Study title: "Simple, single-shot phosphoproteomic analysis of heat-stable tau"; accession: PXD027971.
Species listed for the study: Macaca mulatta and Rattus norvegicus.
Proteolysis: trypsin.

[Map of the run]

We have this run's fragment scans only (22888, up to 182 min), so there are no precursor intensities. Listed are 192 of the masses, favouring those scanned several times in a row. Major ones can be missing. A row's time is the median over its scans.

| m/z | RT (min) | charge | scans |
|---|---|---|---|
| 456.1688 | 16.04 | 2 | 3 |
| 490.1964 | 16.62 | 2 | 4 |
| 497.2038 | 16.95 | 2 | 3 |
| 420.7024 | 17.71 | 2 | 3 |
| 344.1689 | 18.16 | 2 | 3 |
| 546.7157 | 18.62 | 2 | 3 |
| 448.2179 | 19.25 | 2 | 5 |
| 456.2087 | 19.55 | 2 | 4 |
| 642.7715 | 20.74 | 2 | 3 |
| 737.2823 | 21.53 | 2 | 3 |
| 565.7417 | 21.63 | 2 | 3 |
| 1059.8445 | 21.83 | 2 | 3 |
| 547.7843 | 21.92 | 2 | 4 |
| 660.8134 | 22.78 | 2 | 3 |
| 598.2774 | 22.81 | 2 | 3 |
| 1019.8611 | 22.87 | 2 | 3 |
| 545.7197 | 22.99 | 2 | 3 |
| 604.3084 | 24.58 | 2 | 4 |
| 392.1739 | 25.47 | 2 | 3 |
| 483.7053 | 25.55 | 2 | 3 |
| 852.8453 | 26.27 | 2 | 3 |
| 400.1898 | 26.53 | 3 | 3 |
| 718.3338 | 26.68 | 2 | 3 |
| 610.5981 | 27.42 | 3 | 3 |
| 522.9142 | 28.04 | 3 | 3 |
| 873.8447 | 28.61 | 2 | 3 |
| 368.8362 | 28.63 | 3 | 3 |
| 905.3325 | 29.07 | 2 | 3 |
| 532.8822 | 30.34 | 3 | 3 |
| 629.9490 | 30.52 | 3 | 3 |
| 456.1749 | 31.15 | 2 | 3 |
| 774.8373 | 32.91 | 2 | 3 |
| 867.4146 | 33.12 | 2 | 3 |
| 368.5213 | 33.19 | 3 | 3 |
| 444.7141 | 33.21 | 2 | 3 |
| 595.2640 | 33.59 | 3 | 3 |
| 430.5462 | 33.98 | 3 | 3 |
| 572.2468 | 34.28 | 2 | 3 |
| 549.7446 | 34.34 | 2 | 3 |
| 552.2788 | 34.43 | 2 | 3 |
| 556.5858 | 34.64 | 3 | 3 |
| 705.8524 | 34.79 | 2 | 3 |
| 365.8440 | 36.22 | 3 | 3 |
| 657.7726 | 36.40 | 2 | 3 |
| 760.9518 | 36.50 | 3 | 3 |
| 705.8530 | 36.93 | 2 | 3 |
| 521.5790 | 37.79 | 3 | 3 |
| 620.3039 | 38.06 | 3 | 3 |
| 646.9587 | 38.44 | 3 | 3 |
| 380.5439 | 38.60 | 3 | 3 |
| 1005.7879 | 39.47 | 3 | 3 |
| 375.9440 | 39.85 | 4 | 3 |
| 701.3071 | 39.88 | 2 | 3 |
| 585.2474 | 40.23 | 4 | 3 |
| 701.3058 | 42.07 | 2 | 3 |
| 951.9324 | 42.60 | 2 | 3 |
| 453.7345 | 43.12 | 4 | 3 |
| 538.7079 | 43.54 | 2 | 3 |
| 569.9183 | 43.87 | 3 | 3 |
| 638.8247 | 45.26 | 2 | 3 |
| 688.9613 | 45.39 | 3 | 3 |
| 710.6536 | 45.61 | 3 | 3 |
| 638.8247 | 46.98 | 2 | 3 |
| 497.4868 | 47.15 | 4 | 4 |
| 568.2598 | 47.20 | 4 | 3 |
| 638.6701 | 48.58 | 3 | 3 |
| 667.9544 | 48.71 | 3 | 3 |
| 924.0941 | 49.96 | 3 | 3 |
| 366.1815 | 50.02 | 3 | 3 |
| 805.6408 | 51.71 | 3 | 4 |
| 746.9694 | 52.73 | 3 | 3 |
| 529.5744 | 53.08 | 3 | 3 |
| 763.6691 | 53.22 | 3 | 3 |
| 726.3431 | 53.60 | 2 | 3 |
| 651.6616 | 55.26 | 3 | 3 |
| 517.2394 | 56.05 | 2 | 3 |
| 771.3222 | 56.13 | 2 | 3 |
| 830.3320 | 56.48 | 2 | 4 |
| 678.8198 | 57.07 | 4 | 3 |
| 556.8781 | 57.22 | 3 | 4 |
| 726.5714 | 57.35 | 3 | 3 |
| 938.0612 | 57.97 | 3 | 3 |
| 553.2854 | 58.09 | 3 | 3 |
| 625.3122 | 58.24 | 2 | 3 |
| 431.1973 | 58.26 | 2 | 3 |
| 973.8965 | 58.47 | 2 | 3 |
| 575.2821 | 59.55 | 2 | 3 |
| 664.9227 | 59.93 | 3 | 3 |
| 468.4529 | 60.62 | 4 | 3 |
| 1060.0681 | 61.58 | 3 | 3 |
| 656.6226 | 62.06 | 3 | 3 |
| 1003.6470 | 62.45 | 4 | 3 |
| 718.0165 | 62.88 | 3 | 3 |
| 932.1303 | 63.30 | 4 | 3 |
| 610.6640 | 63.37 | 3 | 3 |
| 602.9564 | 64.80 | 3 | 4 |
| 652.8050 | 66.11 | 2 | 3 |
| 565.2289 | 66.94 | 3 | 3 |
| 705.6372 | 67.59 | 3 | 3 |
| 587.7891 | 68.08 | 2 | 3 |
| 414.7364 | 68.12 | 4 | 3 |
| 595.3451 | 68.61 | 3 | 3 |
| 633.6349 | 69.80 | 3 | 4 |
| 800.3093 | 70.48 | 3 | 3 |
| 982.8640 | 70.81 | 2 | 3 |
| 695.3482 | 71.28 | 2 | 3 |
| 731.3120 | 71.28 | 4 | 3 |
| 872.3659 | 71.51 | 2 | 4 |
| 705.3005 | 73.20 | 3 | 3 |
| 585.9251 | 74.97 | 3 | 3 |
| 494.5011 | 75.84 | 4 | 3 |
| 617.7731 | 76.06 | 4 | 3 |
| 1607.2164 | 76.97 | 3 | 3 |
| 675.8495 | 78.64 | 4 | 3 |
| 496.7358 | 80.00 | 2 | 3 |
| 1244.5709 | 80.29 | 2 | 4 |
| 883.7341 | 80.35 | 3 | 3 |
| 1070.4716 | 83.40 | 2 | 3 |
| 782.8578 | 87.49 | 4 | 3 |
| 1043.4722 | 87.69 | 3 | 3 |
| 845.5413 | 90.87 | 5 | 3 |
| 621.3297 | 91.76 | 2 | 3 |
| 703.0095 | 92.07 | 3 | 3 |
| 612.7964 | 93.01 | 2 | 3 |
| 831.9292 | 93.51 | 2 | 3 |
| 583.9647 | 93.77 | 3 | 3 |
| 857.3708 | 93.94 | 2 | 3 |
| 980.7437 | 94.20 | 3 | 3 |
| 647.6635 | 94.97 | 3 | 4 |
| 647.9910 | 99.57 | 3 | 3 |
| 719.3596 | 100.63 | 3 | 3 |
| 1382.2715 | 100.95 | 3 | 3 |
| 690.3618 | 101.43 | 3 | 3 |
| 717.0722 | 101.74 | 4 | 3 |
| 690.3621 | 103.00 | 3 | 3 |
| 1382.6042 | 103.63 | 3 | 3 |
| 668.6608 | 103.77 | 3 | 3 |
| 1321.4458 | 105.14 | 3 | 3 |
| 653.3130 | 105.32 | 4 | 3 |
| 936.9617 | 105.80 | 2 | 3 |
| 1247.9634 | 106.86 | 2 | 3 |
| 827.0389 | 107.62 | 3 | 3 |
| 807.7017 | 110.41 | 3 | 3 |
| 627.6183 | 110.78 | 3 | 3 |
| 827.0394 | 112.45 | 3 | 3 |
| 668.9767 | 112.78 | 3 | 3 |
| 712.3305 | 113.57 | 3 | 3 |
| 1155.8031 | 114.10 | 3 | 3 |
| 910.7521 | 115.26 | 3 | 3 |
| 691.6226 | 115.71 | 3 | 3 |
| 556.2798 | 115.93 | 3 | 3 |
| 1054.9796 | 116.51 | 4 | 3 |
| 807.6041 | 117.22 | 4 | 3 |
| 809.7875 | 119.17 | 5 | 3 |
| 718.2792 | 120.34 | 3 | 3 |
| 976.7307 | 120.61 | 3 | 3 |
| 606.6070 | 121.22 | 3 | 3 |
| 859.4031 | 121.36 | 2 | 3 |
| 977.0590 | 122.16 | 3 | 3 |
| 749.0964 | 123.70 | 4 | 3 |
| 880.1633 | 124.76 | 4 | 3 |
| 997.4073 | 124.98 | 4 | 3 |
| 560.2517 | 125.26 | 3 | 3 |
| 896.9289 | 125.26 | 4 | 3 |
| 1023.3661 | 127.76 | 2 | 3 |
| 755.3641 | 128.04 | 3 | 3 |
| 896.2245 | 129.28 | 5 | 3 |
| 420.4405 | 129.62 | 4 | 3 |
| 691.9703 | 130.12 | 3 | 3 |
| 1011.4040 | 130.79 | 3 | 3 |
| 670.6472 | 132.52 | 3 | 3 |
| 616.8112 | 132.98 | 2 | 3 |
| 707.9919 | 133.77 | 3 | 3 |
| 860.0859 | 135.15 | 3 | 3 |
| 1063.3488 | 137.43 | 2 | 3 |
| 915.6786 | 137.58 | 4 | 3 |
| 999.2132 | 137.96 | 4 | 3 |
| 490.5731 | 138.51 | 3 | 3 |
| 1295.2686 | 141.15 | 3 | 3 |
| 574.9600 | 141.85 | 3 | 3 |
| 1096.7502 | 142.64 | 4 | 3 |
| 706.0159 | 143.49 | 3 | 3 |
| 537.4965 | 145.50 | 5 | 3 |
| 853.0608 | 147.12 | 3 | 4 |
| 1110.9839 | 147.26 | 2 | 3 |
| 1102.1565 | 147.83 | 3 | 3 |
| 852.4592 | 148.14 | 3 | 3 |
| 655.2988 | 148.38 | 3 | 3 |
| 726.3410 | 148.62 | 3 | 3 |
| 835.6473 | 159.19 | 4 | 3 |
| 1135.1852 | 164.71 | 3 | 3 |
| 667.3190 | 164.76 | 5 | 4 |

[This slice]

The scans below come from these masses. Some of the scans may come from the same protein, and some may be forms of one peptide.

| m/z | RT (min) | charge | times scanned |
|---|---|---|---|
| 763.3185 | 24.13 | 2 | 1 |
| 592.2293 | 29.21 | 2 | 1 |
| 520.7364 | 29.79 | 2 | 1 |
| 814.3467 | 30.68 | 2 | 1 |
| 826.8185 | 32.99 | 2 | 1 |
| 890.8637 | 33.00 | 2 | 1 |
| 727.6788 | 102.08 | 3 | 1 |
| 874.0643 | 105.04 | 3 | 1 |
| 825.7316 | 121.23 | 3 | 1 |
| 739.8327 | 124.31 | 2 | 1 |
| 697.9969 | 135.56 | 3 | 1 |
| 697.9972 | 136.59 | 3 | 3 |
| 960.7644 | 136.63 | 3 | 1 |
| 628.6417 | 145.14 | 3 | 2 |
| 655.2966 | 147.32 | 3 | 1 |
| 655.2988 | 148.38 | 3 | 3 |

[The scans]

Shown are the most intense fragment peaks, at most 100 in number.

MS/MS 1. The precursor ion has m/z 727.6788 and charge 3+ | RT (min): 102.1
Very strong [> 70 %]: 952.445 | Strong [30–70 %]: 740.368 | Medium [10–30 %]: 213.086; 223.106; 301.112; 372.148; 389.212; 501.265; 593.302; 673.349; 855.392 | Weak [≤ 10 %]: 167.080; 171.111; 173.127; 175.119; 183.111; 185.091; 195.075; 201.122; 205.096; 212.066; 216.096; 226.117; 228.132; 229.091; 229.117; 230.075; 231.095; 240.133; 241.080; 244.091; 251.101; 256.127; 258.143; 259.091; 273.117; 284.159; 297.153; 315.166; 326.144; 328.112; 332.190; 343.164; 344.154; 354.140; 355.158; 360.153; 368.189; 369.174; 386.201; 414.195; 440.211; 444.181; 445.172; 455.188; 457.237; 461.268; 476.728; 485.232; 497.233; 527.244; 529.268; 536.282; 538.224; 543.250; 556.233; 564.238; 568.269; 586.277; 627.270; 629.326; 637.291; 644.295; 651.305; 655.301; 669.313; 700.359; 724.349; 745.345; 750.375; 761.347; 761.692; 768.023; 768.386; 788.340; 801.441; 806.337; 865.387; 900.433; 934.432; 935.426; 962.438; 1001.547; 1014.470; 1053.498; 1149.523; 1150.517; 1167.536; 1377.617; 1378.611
Proposed peptide: IGGDAATTVNNNTPDFGFGGQK (almost certain, 99%)
Ion assignments: 171.111 (b2), 173.127 (TV-CO internal), 183.111 (TV-H2O internal), 185.091 (PD-CO internal), 201.122 (TV internal), 205.096 (FG internal), 213.086 (PD internal), 216.096 (NT internal), 228.132 (b3), 229.091 (NN internal), 230.075 (GGD internal), 244.091 (GDA internal), 258.143 (y2-NH3), 297.153 (y6^2+), 301.112 (GGDA internal), 315.166 (y3-NH3), 332.190 (y3), 343.164 (b4), 360.153 (PDF internal), 386.201 (a5), 389.212 (y4), 414.195 (b5), 444.181 (NNNT internal), 457.237 (a6), 476.728 (y9^2+), 485.232 (b6), 527.244 (y10^2+), 536.282 (y5), 564.238 (PDFGF internal), 568.269 (b7-H2O), 586.277 (b7), 593.302 (y6), 669.313 (b8-H2O), 740.368 (y7), 768.386 (b9-H2O), 855.392 (y8), 900.433 (b10), 934.432 (y9-H2O), 935.426 (y9-NH3), 952.445 (y9), 1014.470 (b11), 1053.498 (y10), 1149.523 (y11-H2O), 1150.517 (y11-NH3), 1167.536 (y11), 1377.617 (y13-H2O), 1378.611 (y13-H2O isotope)

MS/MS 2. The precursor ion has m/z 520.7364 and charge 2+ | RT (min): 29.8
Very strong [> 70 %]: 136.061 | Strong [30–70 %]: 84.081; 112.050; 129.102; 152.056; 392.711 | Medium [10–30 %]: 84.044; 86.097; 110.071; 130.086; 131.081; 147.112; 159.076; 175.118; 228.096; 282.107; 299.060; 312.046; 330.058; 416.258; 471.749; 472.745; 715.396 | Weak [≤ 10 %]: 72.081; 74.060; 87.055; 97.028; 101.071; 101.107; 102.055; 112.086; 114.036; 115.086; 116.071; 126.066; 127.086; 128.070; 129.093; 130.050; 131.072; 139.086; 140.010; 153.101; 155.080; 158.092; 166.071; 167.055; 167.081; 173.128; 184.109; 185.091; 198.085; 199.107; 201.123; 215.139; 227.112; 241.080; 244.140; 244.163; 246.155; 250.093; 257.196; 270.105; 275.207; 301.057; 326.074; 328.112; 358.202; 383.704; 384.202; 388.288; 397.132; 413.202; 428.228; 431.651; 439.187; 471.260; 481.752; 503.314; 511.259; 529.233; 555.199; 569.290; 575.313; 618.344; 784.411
Proposed peptide: SAS[+79.9663]PDDIKK (almost certain, 99%)
Ion assignments: 84.081 (imm K-NH3), 86.097 (imm L/I), 101.107 (imm K), 129.102 (y1-H2O), 130.086 (y1-NH3), 131.081 (a2), 147.112 (y1), 159.076 (b2), 228.096 (b3-H3PO4), 257.196 (y2-H2O), 275.207 (y2), 326.074 (b3), 328.112 (PDD internal), 358.202 (y6^2+), 388.288 (y3), 392.711 (y7-H3PO4^2+), 428.228 (y8-H3PO4^2+), 471.749 (parent-H3PO4^2+), 503.314 (y4), 555.199 (b6-H3PO4), 569.290 (PDDIK internal), 618.344 (y5), 715.396 (y6), 784.411 (y7-H3PO4)

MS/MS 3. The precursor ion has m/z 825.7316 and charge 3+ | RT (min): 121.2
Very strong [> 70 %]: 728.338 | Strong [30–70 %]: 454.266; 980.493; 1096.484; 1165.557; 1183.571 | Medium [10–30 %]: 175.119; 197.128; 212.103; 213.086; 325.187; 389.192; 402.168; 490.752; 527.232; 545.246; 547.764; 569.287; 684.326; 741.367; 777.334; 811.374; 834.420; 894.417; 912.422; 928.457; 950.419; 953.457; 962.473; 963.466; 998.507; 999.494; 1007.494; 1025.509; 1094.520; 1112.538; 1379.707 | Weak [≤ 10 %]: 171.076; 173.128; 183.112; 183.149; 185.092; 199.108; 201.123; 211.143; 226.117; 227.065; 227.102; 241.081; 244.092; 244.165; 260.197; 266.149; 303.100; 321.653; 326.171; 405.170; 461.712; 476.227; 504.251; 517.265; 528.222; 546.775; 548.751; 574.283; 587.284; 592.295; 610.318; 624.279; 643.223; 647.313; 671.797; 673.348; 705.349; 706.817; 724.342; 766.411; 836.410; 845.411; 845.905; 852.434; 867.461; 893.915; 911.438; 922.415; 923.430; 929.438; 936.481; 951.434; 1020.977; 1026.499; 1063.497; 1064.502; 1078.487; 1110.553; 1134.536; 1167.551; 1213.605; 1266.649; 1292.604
Proposed peptide: NPLFDHSTLSAPVPGPHSS[+79.9663]PPLQ (more likely than not, 75%); or NPLFDHSTLSAPVPGPHS[+79.9663]SPPLQ (less likely, 20%)
The doubt is over which residue is modified.
Ion assignments (best match): 212.103 (b2), 325.187 (b3), 389.192 (PGPH internal), 454.266 (y4), 476.227 (PGPHS internal), 504.251 (b9-H2O^2+), 547.764 (b10-H2O^2+), 548.751 (y10^2+), 587.284 (b5), 592.295 (b11^2+), 610.318 (y6-H3PO4), 643.223 (PGPHSS[+79.9663] internal), 724.342 (b6), 811.374 (b7), 894.417 (b8-H2O), 912.422 (b8), 962.473 (b19-H3PO4^2+), 998.507 (y10-H3PO4), 1007.494 (b9-H2O), 1025.509 (b9), 1094.520 (b10-H2O), 1096.484 (y10), 1112.538 (b10), 1165.557 (b11-H2O), 1183.571 (b11), 1292.604 (y12), 1379.707 (b13)

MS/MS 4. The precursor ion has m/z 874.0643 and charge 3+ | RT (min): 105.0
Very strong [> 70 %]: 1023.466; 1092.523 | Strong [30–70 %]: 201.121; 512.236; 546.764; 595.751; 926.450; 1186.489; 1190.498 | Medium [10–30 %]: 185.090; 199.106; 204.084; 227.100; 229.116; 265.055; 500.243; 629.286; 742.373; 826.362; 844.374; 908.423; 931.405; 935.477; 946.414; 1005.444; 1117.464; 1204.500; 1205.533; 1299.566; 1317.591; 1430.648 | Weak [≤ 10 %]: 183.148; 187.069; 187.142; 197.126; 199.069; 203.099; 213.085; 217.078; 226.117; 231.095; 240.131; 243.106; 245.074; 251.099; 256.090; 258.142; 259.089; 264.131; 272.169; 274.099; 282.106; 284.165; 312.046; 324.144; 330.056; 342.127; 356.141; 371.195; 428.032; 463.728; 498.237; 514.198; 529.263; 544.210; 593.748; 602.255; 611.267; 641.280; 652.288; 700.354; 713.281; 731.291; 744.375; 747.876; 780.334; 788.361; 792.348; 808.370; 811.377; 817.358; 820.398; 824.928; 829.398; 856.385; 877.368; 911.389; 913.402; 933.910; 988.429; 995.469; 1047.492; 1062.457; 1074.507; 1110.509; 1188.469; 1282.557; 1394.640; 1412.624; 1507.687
Proposed peptide: AGGGSGSQELSGESLIPS[+79.9663]PSIEESHK (almost certain, 99%)
Ion assignments: 185.090 (PS internal), 187.069 (GE internal), 199.069 (ES-H2O internal), 201.121 (LS internal), 217.078 (ES internal), 231.095 (EE-CO internal), 240.131 (LSG-H2O internal), 243.106 (b4), 256.090 (SGE-H2O internal), 258.142 (LSG internal), 259.089 (EE internal), 265.055 (PS[+79.9663] internal), 274.099 (SGE internal), 284.165 (y2), 371.195 (y3), 463.728 (y8^2+), 498.237 (y9-H3PO4^2+), 500.243 (y4), 546.764 (y10-H3PO4^2+), 595.751 (y10^2+), 602.255 (b8), 611.267 (y5-H2O), 629.286 (y5), 652.288 (y11^2+), 713.281 (b9-H2O), 731.291 (b9), 742.373 (y6), 808.370 (y14-NH3^2+), 811.377 (y7-H2O), 826.362 (b10-H2O), 829.398 (y7), 844.374 (b10), 913.402 (b11-H2O), 926.450 (y8), 931.405 (b11), 988.429 (b12), 995.469 (y9-H3PO4), 1092.523 (y10-H3PO4), 1117.464 (b13), 1186.489 (b14-H2O), 1190.498 (y10), 1204.500 (b14), 1299.566 (b15-H2O), 1317.591 (b15), 1430.648 (b16)

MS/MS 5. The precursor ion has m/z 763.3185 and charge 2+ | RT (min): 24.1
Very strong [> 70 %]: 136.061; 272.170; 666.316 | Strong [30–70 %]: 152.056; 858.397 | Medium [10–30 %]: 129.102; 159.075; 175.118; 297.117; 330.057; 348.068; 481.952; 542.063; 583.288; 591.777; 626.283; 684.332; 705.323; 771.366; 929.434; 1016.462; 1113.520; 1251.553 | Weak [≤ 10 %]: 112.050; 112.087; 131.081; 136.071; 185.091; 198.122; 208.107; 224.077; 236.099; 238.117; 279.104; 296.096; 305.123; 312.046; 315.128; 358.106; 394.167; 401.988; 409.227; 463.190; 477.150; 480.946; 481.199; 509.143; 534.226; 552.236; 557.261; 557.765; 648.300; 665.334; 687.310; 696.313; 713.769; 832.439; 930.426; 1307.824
Proposed peptide: ASSS[+79.9663]PSASSTSSHPR (highly likely, 95%)
Ion assignments: 112.087 (imm R-NH3), 131.081 (a2), 159.075 (b2), 175.118 (y1), 272.170 (y2), 315.128 (b4-H3PO4), 409.227 (y3), 557.261 (y11^2+), 557.765 (y11^2+ isotope), 583.288 (y5), 591.777 (y12-H3PO4^2+), 666.316 (y6-H2O), 684.332 (y6), 771.366 (y7), 858.397 (y8), 929.434 (y9), 1016.462 (y10), 1113.520 (y11)

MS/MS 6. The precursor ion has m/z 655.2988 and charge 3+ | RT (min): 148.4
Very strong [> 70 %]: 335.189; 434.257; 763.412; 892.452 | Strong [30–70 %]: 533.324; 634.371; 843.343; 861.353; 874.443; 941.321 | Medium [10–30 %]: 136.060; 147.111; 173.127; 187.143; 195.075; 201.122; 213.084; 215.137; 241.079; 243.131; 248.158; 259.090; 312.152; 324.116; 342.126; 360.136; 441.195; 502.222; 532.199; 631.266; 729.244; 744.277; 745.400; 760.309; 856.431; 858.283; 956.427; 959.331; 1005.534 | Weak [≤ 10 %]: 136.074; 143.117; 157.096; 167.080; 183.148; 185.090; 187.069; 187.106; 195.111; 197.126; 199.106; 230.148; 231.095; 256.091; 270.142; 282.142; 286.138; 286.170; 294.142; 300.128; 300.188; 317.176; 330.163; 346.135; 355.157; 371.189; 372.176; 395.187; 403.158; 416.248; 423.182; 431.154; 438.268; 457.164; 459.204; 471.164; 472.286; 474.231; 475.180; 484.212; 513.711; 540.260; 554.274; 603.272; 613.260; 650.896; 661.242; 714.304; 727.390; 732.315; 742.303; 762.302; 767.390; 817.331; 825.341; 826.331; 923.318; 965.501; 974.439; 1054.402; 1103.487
Proposed peptide: VGES[+79.9663]FEETLEETVVSTK (almost certain, 99%)
Ion assignments: 147.111 (y1), 157.096 (b2), 173.127 (TV-CO internal), 187.069 (GE internal), 187.106 (VS internal), 187.143 (TL-CO internal), 197.126 (TL-H2O internal), 201.122 (TV internal), 213.084 (ET-H2O internal), 215.137 (TL internal), 230.148 (y2-H2O), 231.095 (ET internal), 241.079 (EE-H2O internal), 243.131 (LE internal), 248.158 (y2), 259.090 (EE internal), 286.138 (b3), 300.188 (TVV internal), 312.152 (ETV-H2O internal), 317.176 (y3-H2O), 330.163 (ETV internal), 335.189 (y3), 342.126 (EET-H2O internal), 355.157 (b4-H3PO4), 360.136 (EET internal), 372.176 (LEE internal), 416.248 (y4-H2O), 434.257 (y4), 459.204 (EETV internal), 502.222 (b5-H3PO4), 533.324 (y5), 631.266 (b6-H3PO4), 634.371 (y6), 729.244 (b6), 745.400 (y7-H2O), 760.309 (b7-H3PO4), 763.412 (y7), 858.283 (b7), 861.353 (b8-H3PO4), 874.443 (y8-H2O), 892.452 (y8), 941.321 (b8-H2O), 959.331 (b8), 974.439 (b9-H3PO4), 1005.534 (y9), 1054.402 (b9-H2O), 1103.487 (b10-H3PO4)

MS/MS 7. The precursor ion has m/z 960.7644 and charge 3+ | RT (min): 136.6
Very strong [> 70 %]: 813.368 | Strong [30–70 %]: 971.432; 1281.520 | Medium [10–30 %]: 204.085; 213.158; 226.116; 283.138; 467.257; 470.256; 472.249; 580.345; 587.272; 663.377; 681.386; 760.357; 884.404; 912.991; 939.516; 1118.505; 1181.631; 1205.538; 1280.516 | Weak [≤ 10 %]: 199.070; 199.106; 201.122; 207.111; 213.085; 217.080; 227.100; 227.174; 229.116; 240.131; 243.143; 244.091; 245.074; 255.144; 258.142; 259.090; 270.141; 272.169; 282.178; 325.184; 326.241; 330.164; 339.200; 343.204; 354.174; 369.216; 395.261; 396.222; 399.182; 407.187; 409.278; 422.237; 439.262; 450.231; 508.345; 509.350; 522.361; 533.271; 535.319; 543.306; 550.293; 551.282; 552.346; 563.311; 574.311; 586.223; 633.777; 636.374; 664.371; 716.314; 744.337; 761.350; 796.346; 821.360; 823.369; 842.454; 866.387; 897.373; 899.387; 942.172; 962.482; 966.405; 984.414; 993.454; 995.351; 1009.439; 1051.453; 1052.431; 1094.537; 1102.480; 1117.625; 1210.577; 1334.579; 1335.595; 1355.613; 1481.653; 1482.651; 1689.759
Proposed peptide: AGPQLLTPGQMGDS[+79.9663]LESFSAPEDEAPR (almost certain, 98%)
Ion assignments: 199.070 (ES-H2O internal), 199.106 (TP internal), 217.080 (ES internal), 226.116 (b3), 227.100 (PE internal), 227.174 (LL internal), 245.074 (ED internal), 255.144 (y2-NH3), 272.169 (y2), 283.138 (GPQ internal), 330.164 (LES internal), 339.200 (PQL internal), 343.204 (y3), 354.174 (b4), 396.222 (GPQL internal), 407.187 (y7^2+), 439.262 (a5), 450.231 (b5-NH3), 467.257 (b5), 472.249 (y4), 552.346 (a6), 563.311 (b6-NH3), 580.345 (b6), 586.223 (PGQMGD internal), 587.272 (y5), 663.377 (b7-H2O), 681.386 (b7), 716.314 (y6), 796.346 (y7-NH3), 813.368 (y7), 866.387 (y8-H2O), 884.404 (y8), 971.432 (y9), 1051.453 (y20-H3PO4^2+), 1118.505 (y10), 1205.538 (y11), 1334.579 (y12)

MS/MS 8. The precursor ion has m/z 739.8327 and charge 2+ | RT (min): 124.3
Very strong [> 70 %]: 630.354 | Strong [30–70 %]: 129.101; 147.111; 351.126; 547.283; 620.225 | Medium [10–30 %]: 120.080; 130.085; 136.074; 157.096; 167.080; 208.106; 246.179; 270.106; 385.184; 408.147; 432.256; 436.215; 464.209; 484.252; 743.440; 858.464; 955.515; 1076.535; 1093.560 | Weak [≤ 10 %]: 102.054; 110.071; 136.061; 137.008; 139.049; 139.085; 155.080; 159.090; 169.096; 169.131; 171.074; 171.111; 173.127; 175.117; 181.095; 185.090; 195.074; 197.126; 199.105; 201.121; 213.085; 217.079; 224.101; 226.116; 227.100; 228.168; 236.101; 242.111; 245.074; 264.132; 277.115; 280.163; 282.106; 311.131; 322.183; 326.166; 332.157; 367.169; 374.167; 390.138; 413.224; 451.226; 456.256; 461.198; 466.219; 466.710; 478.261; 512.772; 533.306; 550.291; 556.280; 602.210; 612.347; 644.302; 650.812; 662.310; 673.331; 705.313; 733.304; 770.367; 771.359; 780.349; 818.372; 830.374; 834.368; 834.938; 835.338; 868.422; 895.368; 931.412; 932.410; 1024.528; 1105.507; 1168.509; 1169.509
Proposed peptide: [-17.0265]-QGTSS[+79.9663]PDLPTWVK (almost certain, 98%)
Ion assignments: 129.101 (y1-H2O), 130.085 (y1-NH3), 147.111 (y1), 159.090 (imm W), 228.168 (y2-H2O), 242.111 (a3), 246.179 (y2), 270.106 (b3), 326.166 (PDL internal), 385.184 (PTW internal), 432.256 (y3), 478.261 (y8^2+), 484.252 (PTWV internal), 512.772 (y9-H3PO4^2+), 533.306 (y4), 612.347 (y5-H2O), 630.354 (y5), 743.440 (y6), 858.464 (y7), 955.515 (y8), 1024.528 (y9-H3PO4)

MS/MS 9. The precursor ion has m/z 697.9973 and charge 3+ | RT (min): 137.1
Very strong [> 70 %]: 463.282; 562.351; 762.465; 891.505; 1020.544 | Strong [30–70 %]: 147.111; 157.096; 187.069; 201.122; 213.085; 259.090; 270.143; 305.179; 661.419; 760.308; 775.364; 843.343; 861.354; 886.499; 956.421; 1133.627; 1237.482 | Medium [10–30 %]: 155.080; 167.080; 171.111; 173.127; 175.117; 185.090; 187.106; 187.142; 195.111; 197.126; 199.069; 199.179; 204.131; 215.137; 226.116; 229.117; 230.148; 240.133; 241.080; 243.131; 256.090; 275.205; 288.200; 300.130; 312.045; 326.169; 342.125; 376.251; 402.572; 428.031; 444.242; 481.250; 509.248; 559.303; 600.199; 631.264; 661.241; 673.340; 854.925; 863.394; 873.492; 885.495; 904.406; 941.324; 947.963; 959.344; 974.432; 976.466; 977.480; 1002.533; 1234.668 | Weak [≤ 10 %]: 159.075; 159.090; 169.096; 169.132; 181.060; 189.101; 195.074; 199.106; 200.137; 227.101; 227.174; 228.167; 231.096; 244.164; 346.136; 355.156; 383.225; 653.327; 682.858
Against scan 6, this peptide measures about 128.10 Da heavier. Shared peaks include scan 6's b2 and y1. Moved by the same mass: that scan's y2 to 376.251 (y3 here), y3 to 463.282 (y4 here), y4 to 562.351 (y5 here), y5 to 661.419 (y6 here), y6 to 762.465 (y7 here).
Proposed peptide: VGES[+79.9663]FEETLEETVVSTKK (almost certain, 99%)
Ion assignments: 147.111 (y1), 157.096 (b2), 159.075 (GE-CO internal), 169.096 (VS-H2O internal), 173.127 (TV-CO internal), 187.069 (GE internal), 187.106 (VS internal), 187.142 (TL-CO internal), 197.126 (TL-H2O internal), 201.122 (TV internal), 213.085 (ET-H2O internal), 215.137 (TL internal), 230.148 (TK internal), 231.096 (ET internal), 241.080 (EE-H2O internal), 243.131 (LE internal), 259.090 (EE internal), 275.205 (y2), 355.156 (b4-H3PO4), 376.251 (y3), 463.282 (y4), 562.351 (y5), 600.199 (b5), 631.264 (b6-H3PO4), 661.419 (y6), 760.308 (b7-H3PO4), 762.465 (y7), 854.925 (y15-H3PO4^2+), 861.354 (b8-H3PO4), 873.492 (y8-H2O), 891.505 (y8), 941.324 (b8-H2O), 947.963 (y17-H3PO4^2+), 974.432 (b9-H3PO4), 1002.533 (y9-H2O), 1020.544 (y9), 1133.627 (y10), 1234.668 (y11)

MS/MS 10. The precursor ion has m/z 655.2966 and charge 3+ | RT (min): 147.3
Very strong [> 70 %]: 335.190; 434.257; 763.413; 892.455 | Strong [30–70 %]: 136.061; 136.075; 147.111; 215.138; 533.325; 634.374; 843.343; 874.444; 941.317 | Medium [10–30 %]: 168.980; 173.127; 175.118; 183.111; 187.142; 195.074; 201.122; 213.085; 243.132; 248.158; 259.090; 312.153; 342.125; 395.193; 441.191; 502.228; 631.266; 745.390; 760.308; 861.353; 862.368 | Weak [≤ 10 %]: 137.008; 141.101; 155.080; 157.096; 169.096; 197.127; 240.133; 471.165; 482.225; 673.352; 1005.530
The same precursor as scan 6. Recurring here: that scan's y2, y3, y4, y5, y6, y7, y8 and y9.
Proposed peptide: VGES[+79.9663]FEETLEETVVSTK (almost certain, 99%)
Ion assignments: 147.111 (y1), 157.096 (b2), 173.127 (TV-CO internal), 183.111 (TV-H2O internal), 187.142 (TL-CO internal), 197.127 (TL-H2O internal), 201.122 (TV internal), 215.138 (TL internal), 243.132 (LE internal), 248.158 (y2), 259.090 (EE internal), 335.190 (y3), 434.257 (y4), 502.228 (b5-H3PO4), 533.325 (y5), 631.266 (b6-H3PO4), 634.374 (y6), 760.308 (b7-H3PO4), 763.413 (y7), 861.353 (b8-H3PO4), 874.444 (y8-H2O), 892.455 (y8), 941.317 (b8-H2O), 1005.530 (y9)

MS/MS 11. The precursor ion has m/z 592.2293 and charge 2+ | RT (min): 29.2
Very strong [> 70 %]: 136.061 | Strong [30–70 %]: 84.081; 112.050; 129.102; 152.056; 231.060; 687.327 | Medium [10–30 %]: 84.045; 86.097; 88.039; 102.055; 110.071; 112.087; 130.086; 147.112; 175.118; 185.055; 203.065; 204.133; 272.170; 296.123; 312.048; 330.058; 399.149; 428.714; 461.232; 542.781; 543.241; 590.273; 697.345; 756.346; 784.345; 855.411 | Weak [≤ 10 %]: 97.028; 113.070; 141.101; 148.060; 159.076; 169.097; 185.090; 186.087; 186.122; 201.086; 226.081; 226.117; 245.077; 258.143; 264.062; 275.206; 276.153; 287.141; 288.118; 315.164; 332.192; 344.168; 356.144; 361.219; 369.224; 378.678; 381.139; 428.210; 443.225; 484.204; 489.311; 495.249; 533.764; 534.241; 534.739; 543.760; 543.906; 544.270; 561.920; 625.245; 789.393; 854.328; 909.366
Proposed peptide: DDVS[+79.9663]PEEQGK (almost certain, 99%)
Ion assignments: 84.045 (imm E-H2O), 84.081 (imm K-NH3), 88.039 (a1), 102.055 (imm E), 129.102 (y1-H2O), 130.086 (y1-NH3), 147.112 (y1), 186.122 (y2-H2O), 203.065 (a2), 204.133 (y2), 231.060 (b2), 315.164 (y3-NH3), 332.192 (y3), 344.168 (y6^2+), 356.144 (PEE internal), 378.678 (y7-H3PO4^2+), 399.149 (b4-H3PO4), 428.210 (y8-H3PO4^2+), 443.225 (y4-H2O), 461.232 (y4), 484.204 (PEEQ internal), 543.241 (parent-H3PO4^2+), 590.273 (y5), 625.245 (b6-H3PO4), 687.327 (y6), 756.346 (y7-H3PO4), 854.328 (y7), 855.411 (y8-H3PO4)

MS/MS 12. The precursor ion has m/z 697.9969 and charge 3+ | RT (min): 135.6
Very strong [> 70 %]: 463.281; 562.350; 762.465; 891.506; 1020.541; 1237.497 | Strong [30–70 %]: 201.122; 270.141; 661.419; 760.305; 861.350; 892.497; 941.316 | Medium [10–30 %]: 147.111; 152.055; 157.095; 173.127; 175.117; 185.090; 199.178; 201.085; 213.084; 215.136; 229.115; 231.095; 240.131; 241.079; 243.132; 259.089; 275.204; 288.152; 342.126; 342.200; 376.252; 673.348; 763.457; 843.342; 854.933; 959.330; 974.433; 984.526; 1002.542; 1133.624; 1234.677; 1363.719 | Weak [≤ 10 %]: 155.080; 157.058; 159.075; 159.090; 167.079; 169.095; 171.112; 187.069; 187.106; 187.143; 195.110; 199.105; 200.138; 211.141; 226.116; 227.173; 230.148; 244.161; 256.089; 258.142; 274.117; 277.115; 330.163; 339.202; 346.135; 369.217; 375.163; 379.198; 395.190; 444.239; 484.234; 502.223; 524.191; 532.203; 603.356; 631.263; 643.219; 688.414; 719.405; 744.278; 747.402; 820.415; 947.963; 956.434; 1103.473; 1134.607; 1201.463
Same precursor as scan 9, but 2 min earlier. Recurring here: scan 9's y4, y5, y6, y7, y8, y9, y10 and y11.
Proposed peptide: VGES[+79.9663]FEETLEETVVSTKK (almost certain, 99%)
Ion assignments: 147.111 (y1), 157.095 (b2), 159.075 (GE-CO internal), 169.095 (VS-H2O internal), 173.127 (TV-CO internal), 187.069 (GE internal), 187.106 (VS internal), 187.143 (TL-CO internal), 201.122 (TV internal), 213.084 (ET-H2O internal), 215.136 (TL internal), 230.148 (TK internal), 231.095 (ET internal), 241.079 (EE-H2O internal), 243.132 (LE internal), 258.142 (a3), 259.089 (EE internal), 270.141 (VST-H2O internal), 275.204 (y2), 277.115 (FE internal), 288.152 (VST internal), 330.163 (ETV internal), 376.252 (y3), 463.281 (y4), 502.223 (b5-H3PO4), 562.350 (y5), 631.263 (b6-H3PO4), 661.419 (y6), 760.305 (b7-H3PO4), 762.465 (y7), 820.415 (y14^2+), 854.933 (y15-H3PO4^2+), 861.350 (b8-H3PO4), 891.506 (y8), 941.316 (b8-H2O), 947.963 (y17-H3PO4^2+), 959.330 (b8), 974.433 (b9-H3PO4), 1002.542 (y9-H2O), 1020.541 (y9), 1103.473 (b10-H3PO4), 1133.624 (y10), 1201.463 (b10), 1234.677 (y11), 1363.719 (y12)

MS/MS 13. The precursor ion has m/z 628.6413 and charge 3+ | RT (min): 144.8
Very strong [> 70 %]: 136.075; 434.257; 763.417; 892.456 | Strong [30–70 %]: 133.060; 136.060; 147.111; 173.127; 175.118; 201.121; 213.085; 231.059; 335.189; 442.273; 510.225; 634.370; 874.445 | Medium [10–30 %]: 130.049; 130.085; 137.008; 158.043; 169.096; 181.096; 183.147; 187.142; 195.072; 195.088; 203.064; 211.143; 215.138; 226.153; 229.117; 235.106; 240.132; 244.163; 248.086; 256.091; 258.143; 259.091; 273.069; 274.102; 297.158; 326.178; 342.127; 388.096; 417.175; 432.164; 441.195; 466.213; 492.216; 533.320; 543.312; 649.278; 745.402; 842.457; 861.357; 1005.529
Against scan 10, this peptide measures about 79.97 Da lighter. Recurring here: scan 10's y1, y3, y4, y5, y6, y7, y8 and y9.
Proposed peptide: VGESFEETLEETVVSTK (almost certain, 99%)
Ion assignments: 130.085 (y1-NH3), 147.111 (y1), 256.091 (GES-H2O internal), 258.143 (a3), 274.102 (GES internal), 335.189 (y3), 434.257 (y4), 533.320 (y5), 634.370 (y6), 649.278 (b6), 745.402 (y7-H2O), 763.417 (y7), 861.357 (b8-H2O), 874.445 (y8-H2O), 892.456 (y8), 1005.529 (y9)

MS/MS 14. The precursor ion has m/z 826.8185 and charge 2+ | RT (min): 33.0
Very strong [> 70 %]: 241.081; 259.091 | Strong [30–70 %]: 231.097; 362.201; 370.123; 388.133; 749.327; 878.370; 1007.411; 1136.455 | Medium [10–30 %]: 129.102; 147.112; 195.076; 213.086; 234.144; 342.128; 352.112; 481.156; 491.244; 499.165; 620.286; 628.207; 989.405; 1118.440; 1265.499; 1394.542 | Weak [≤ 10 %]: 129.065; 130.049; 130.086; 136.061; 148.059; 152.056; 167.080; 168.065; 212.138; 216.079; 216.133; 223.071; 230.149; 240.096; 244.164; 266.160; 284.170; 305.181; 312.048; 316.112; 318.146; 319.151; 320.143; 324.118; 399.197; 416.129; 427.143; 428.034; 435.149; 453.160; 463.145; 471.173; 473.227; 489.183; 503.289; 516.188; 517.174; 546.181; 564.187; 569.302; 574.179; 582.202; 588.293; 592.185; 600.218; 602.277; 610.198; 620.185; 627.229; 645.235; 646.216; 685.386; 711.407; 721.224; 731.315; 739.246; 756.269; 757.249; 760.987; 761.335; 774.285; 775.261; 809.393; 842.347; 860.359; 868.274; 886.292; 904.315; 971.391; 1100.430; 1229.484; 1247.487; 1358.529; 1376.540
Proposed peptide: EEEEEEEEEEGASK (almost certain, 99%)
Ion assignments: 129.065 (GA internal), 129.102 (y1-H2O), 130.086 (y1-NH3), 147.112 (y1), 216.133 (y2-H2O), 231.097 (a2), 234.144 (y2), 241.081 (b2-H2O), 259.091 (b2), 305.181 (y3), 316.112 (EEG internal), 362.201 (y4), 370.123 (b3-H2O), 388.133 (b3), 489.183 (a4), 491.244 (y5), 499.165 (b4-H2O), 517.174 (b4), 602.277 (y6-H2O), 620.286 (y6), 628.207 (b5-H2O), 646.216 (b5), 731.315 (y7-H2O), 749.327 (y7), 757.249 (b6-H2O), 775.261 (b6), 860.359 (y8-H2O), 878.370 (y8), 886.292 (b7-H2O), 989.405 (y9-H2O), 1007.411 (y9), 1118.440 (y10-H2O), 1136.455 (y10), 1247.487 (y11-H2O), 1265.499 (y11), 1376.540 (y12-H2O), 1394.542 (y12)

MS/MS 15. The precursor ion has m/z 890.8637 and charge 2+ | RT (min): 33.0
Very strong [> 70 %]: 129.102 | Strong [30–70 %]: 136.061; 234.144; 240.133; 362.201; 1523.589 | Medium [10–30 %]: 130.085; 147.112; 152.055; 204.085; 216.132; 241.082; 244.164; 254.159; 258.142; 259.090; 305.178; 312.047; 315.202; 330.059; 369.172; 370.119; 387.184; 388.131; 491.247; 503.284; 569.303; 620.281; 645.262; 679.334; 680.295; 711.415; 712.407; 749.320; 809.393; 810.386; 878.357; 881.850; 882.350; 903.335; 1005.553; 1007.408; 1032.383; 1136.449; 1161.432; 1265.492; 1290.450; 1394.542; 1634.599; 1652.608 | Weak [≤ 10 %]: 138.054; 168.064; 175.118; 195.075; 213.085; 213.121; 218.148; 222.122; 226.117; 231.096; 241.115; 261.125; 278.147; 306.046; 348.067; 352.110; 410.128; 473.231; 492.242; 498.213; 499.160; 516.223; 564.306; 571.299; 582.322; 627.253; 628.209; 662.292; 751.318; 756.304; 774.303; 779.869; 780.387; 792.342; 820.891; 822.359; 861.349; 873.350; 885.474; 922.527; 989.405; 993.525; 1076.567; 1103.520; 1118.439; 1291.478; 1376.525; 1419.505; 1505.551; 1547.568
Against scan 14, this peptide measures about 128.09 Da heavier. The peaks in common include scan 14's y5, y6, y7, y8, y9, y10, y11 and y12. Shifted by that mass: that scan's b2 to 387.184 (b3 here), b3 to 516.223 (b4 here), b4 to 645.262 (b5 here), b5 to 774.303 (b6 here), b6 to 903.335 (b7 here).
Proposed peptide: KEEEEEEEEEEGASK (almost certain, 99%)
Ion assignments: 129.102 (y1-H2O), 130.085 (y1-NH3), 147.112 (y1), 216.132 (y2-H2O), 231.096 (EE-CO internal), 234.144 (y2), 240.133 (b2-H2O), 241.082 (EE-H2O internal), 241.115 (b2-NH3), 258.142 (b2), 259.090 (EE internal), 305.178 (y3), 362.201 (y4), 369.172 (b3-H2O), 370.119 (EEE-H2O internal), 387.184 (b3), 388.131 (EEE internal), 473.231 (y5-H2O), 491.247 (y5), 498.213 (b4-H2O), 516.223 (b4), 620.281 (y6), 627.253 (b5-H2O), 645.262 (b5), 749.320 (y7), 756.304 (b6-H2O), 774.303 (b6), 861.349 (y8-NH3), 878.357 (y8), 881.850 (parent-H2O^2+), 882.350 (parent-NH3^2+), 903.335 (b7), 989.405 (y9-H2O), 1007.408 (y9), 1032.383 (b8), 1118.439 (y10-H2O), 1136.449 (y10), 1161.432 (b9), 1265.492 (y11), 1290.450 (b10), 1376.525 (y12-H2O), 1394.542 (y12), 1419.505 (b11), 1505.551 (y13-H2O), 1523.589 (y13), 1547.568 (b13), 1634.599 (b14), 1652.608 (y14)

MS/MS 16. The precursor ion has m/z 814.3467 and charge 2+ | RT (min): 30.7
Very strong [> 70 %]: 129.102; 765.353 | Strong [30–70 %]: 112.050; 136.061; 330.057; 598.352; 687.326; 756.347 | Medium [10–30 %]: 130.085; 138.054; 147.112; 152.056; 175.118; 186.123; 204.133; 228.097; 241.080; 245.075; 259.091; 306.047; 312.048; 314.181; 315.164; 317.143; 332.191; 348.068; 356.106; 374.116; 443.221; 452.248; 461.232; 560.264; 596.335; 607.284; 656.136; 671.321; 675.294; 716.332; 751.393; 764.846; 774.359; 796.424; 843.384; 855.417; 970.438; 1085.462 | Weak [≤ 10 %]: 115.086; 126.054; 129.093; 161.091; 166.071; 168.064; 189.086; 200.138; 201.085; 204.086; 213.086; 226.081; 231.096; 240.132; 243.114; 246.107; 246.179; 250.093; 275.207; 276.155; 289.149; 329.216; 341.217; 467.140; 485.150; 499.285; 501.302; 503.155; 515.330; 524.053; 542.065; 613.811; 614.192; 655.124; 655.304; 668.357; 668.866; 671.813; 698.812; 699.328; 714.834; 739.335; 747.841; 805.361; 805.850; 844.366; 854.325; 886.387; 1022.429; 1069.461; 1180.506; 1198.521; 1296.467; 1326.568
Compared with scan 11, the neutral mass is about 444.23 Da heavier. Recurring here: scan 11's y1, y2, y3, y4, y6 and y7. Moved by the same mass: that scan's b2 to 675.294 (b7 here).
Proposed peptide: TSGAKDDVS[+79.9663]PEEQGK (almost certain, 99%)
Ion assignments: 129.102 (y1-H2O), 130.085 (y1-NH3), 147.112 (y1), 161.091 (a2), 186.123 (y2-H2O), 189.086 (b2), 204.133 (y2), 228.097 (b3-H2O), 246.107 (b3), 289.149 (a4), 314.181 (y3-H2O), 315.164 (y3-NH3), 317.143 (b4), 332.191 (y3), 443.221 (y4-H2O), 461.232 (y4), 560.264 (b6), 607.284 (y11-H3PO4^2+), 675.294 (b7), 687.326 (y6), 714.834 (y14-H3PO4^2+), 756.347 (b8-H2O), 765.353 (parent-H3PO4^2+), 774.359 (b8), 843.384 (b9-H3PO4), 854.325 (y7), 855.417 (y8-H3PO4), 970.438 (y9-H3PO4), 1085.462 (y10-H3PO4), 1198.521 (b12-H3PO4), 1326.568 (b13-H3PO4)

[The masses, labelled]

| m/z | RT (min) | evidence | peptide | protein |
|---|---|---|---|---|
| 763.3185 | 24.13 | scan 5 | ASSS[+79.9663]PSASSTSSHPR | Phactr2 |
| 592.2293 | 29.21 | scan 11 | DDVS[+79.9663]PEEQGK | Palm3 |
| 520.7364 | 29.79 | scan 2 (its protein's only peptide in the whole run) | SAS[+79.9663]PDDIKK | Dnajb2 (rests on one peptide) |
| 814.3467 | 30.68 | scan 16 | TSGAKDDVS[+79.9663]PEEQGK | Palm3 |
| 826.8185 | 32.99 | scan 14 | EEEEEEEEEEGASK | Ina |
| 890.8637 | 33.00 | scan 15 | KEEEEEEEEEEGASK | Ina |
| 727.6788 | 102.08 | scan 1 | IGGDAATTVNNNTPDFGFGGQK | Khsrp |
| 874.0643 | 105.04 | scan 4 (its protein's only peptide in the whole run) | AGGGSGSQELSGESLIPS[+79.9663]PSIEESHK | Mapk8ip2 (rests on one peptide) |
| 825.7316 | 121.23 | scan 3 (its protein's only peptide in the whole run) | NPLFDHSTLSAPVPGPHSS[+79.9663]PPLQ (site uncertain) | Npdc1 (rests on one peptide) |
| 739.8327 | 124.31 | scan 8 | [-17.0265]-QGTSS[+79.9663]PDLPTWVK | Palm3 |
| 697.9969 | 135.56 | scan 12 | VGES[+79.9663]FEETLEETVVSTKK | Ina |
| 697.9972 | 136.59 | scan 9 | VGES[+79.9663]FEETLEETVVSTKK | Ina |
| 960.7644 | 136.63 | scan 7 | AGPQLLTPGQMGDS[+79.9663]LESFSAPEDEAPR | Phactr2 |
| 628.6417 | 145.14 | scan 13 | VGESFEETLEETVVSTK | Ina |
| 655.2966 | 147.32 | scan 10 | VGES[+79.9663]FEETLEETVVSTK | Ina |
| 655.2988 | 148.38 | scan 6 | VGES[+79.9663]FEETLEETVVSTK | Ina |

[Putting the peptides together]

- Scans 5 and 7: 2 peptides of Phosphatase and actin regulator 2 (Phactr2, P62025, Rattus norvegicus). These scans cover residues 165-179 and 344-370 of its 569 residues.
- Scans 6, 9, 10, 12, 13, 14 and 15: 4 peptides of Alpha-internexin (Ina, P23565, Rattus norvegicus). These scans cover residues 448-462 and 471-488 of its 505 residues.
- Scans 8, 11 and 16: 3 peptides of RCG51505, isoform CRA_a (Palm3, A6IYB5, Rattus norvegicus). These scans cover residues 266-278 and 592-606 of its 733 residues.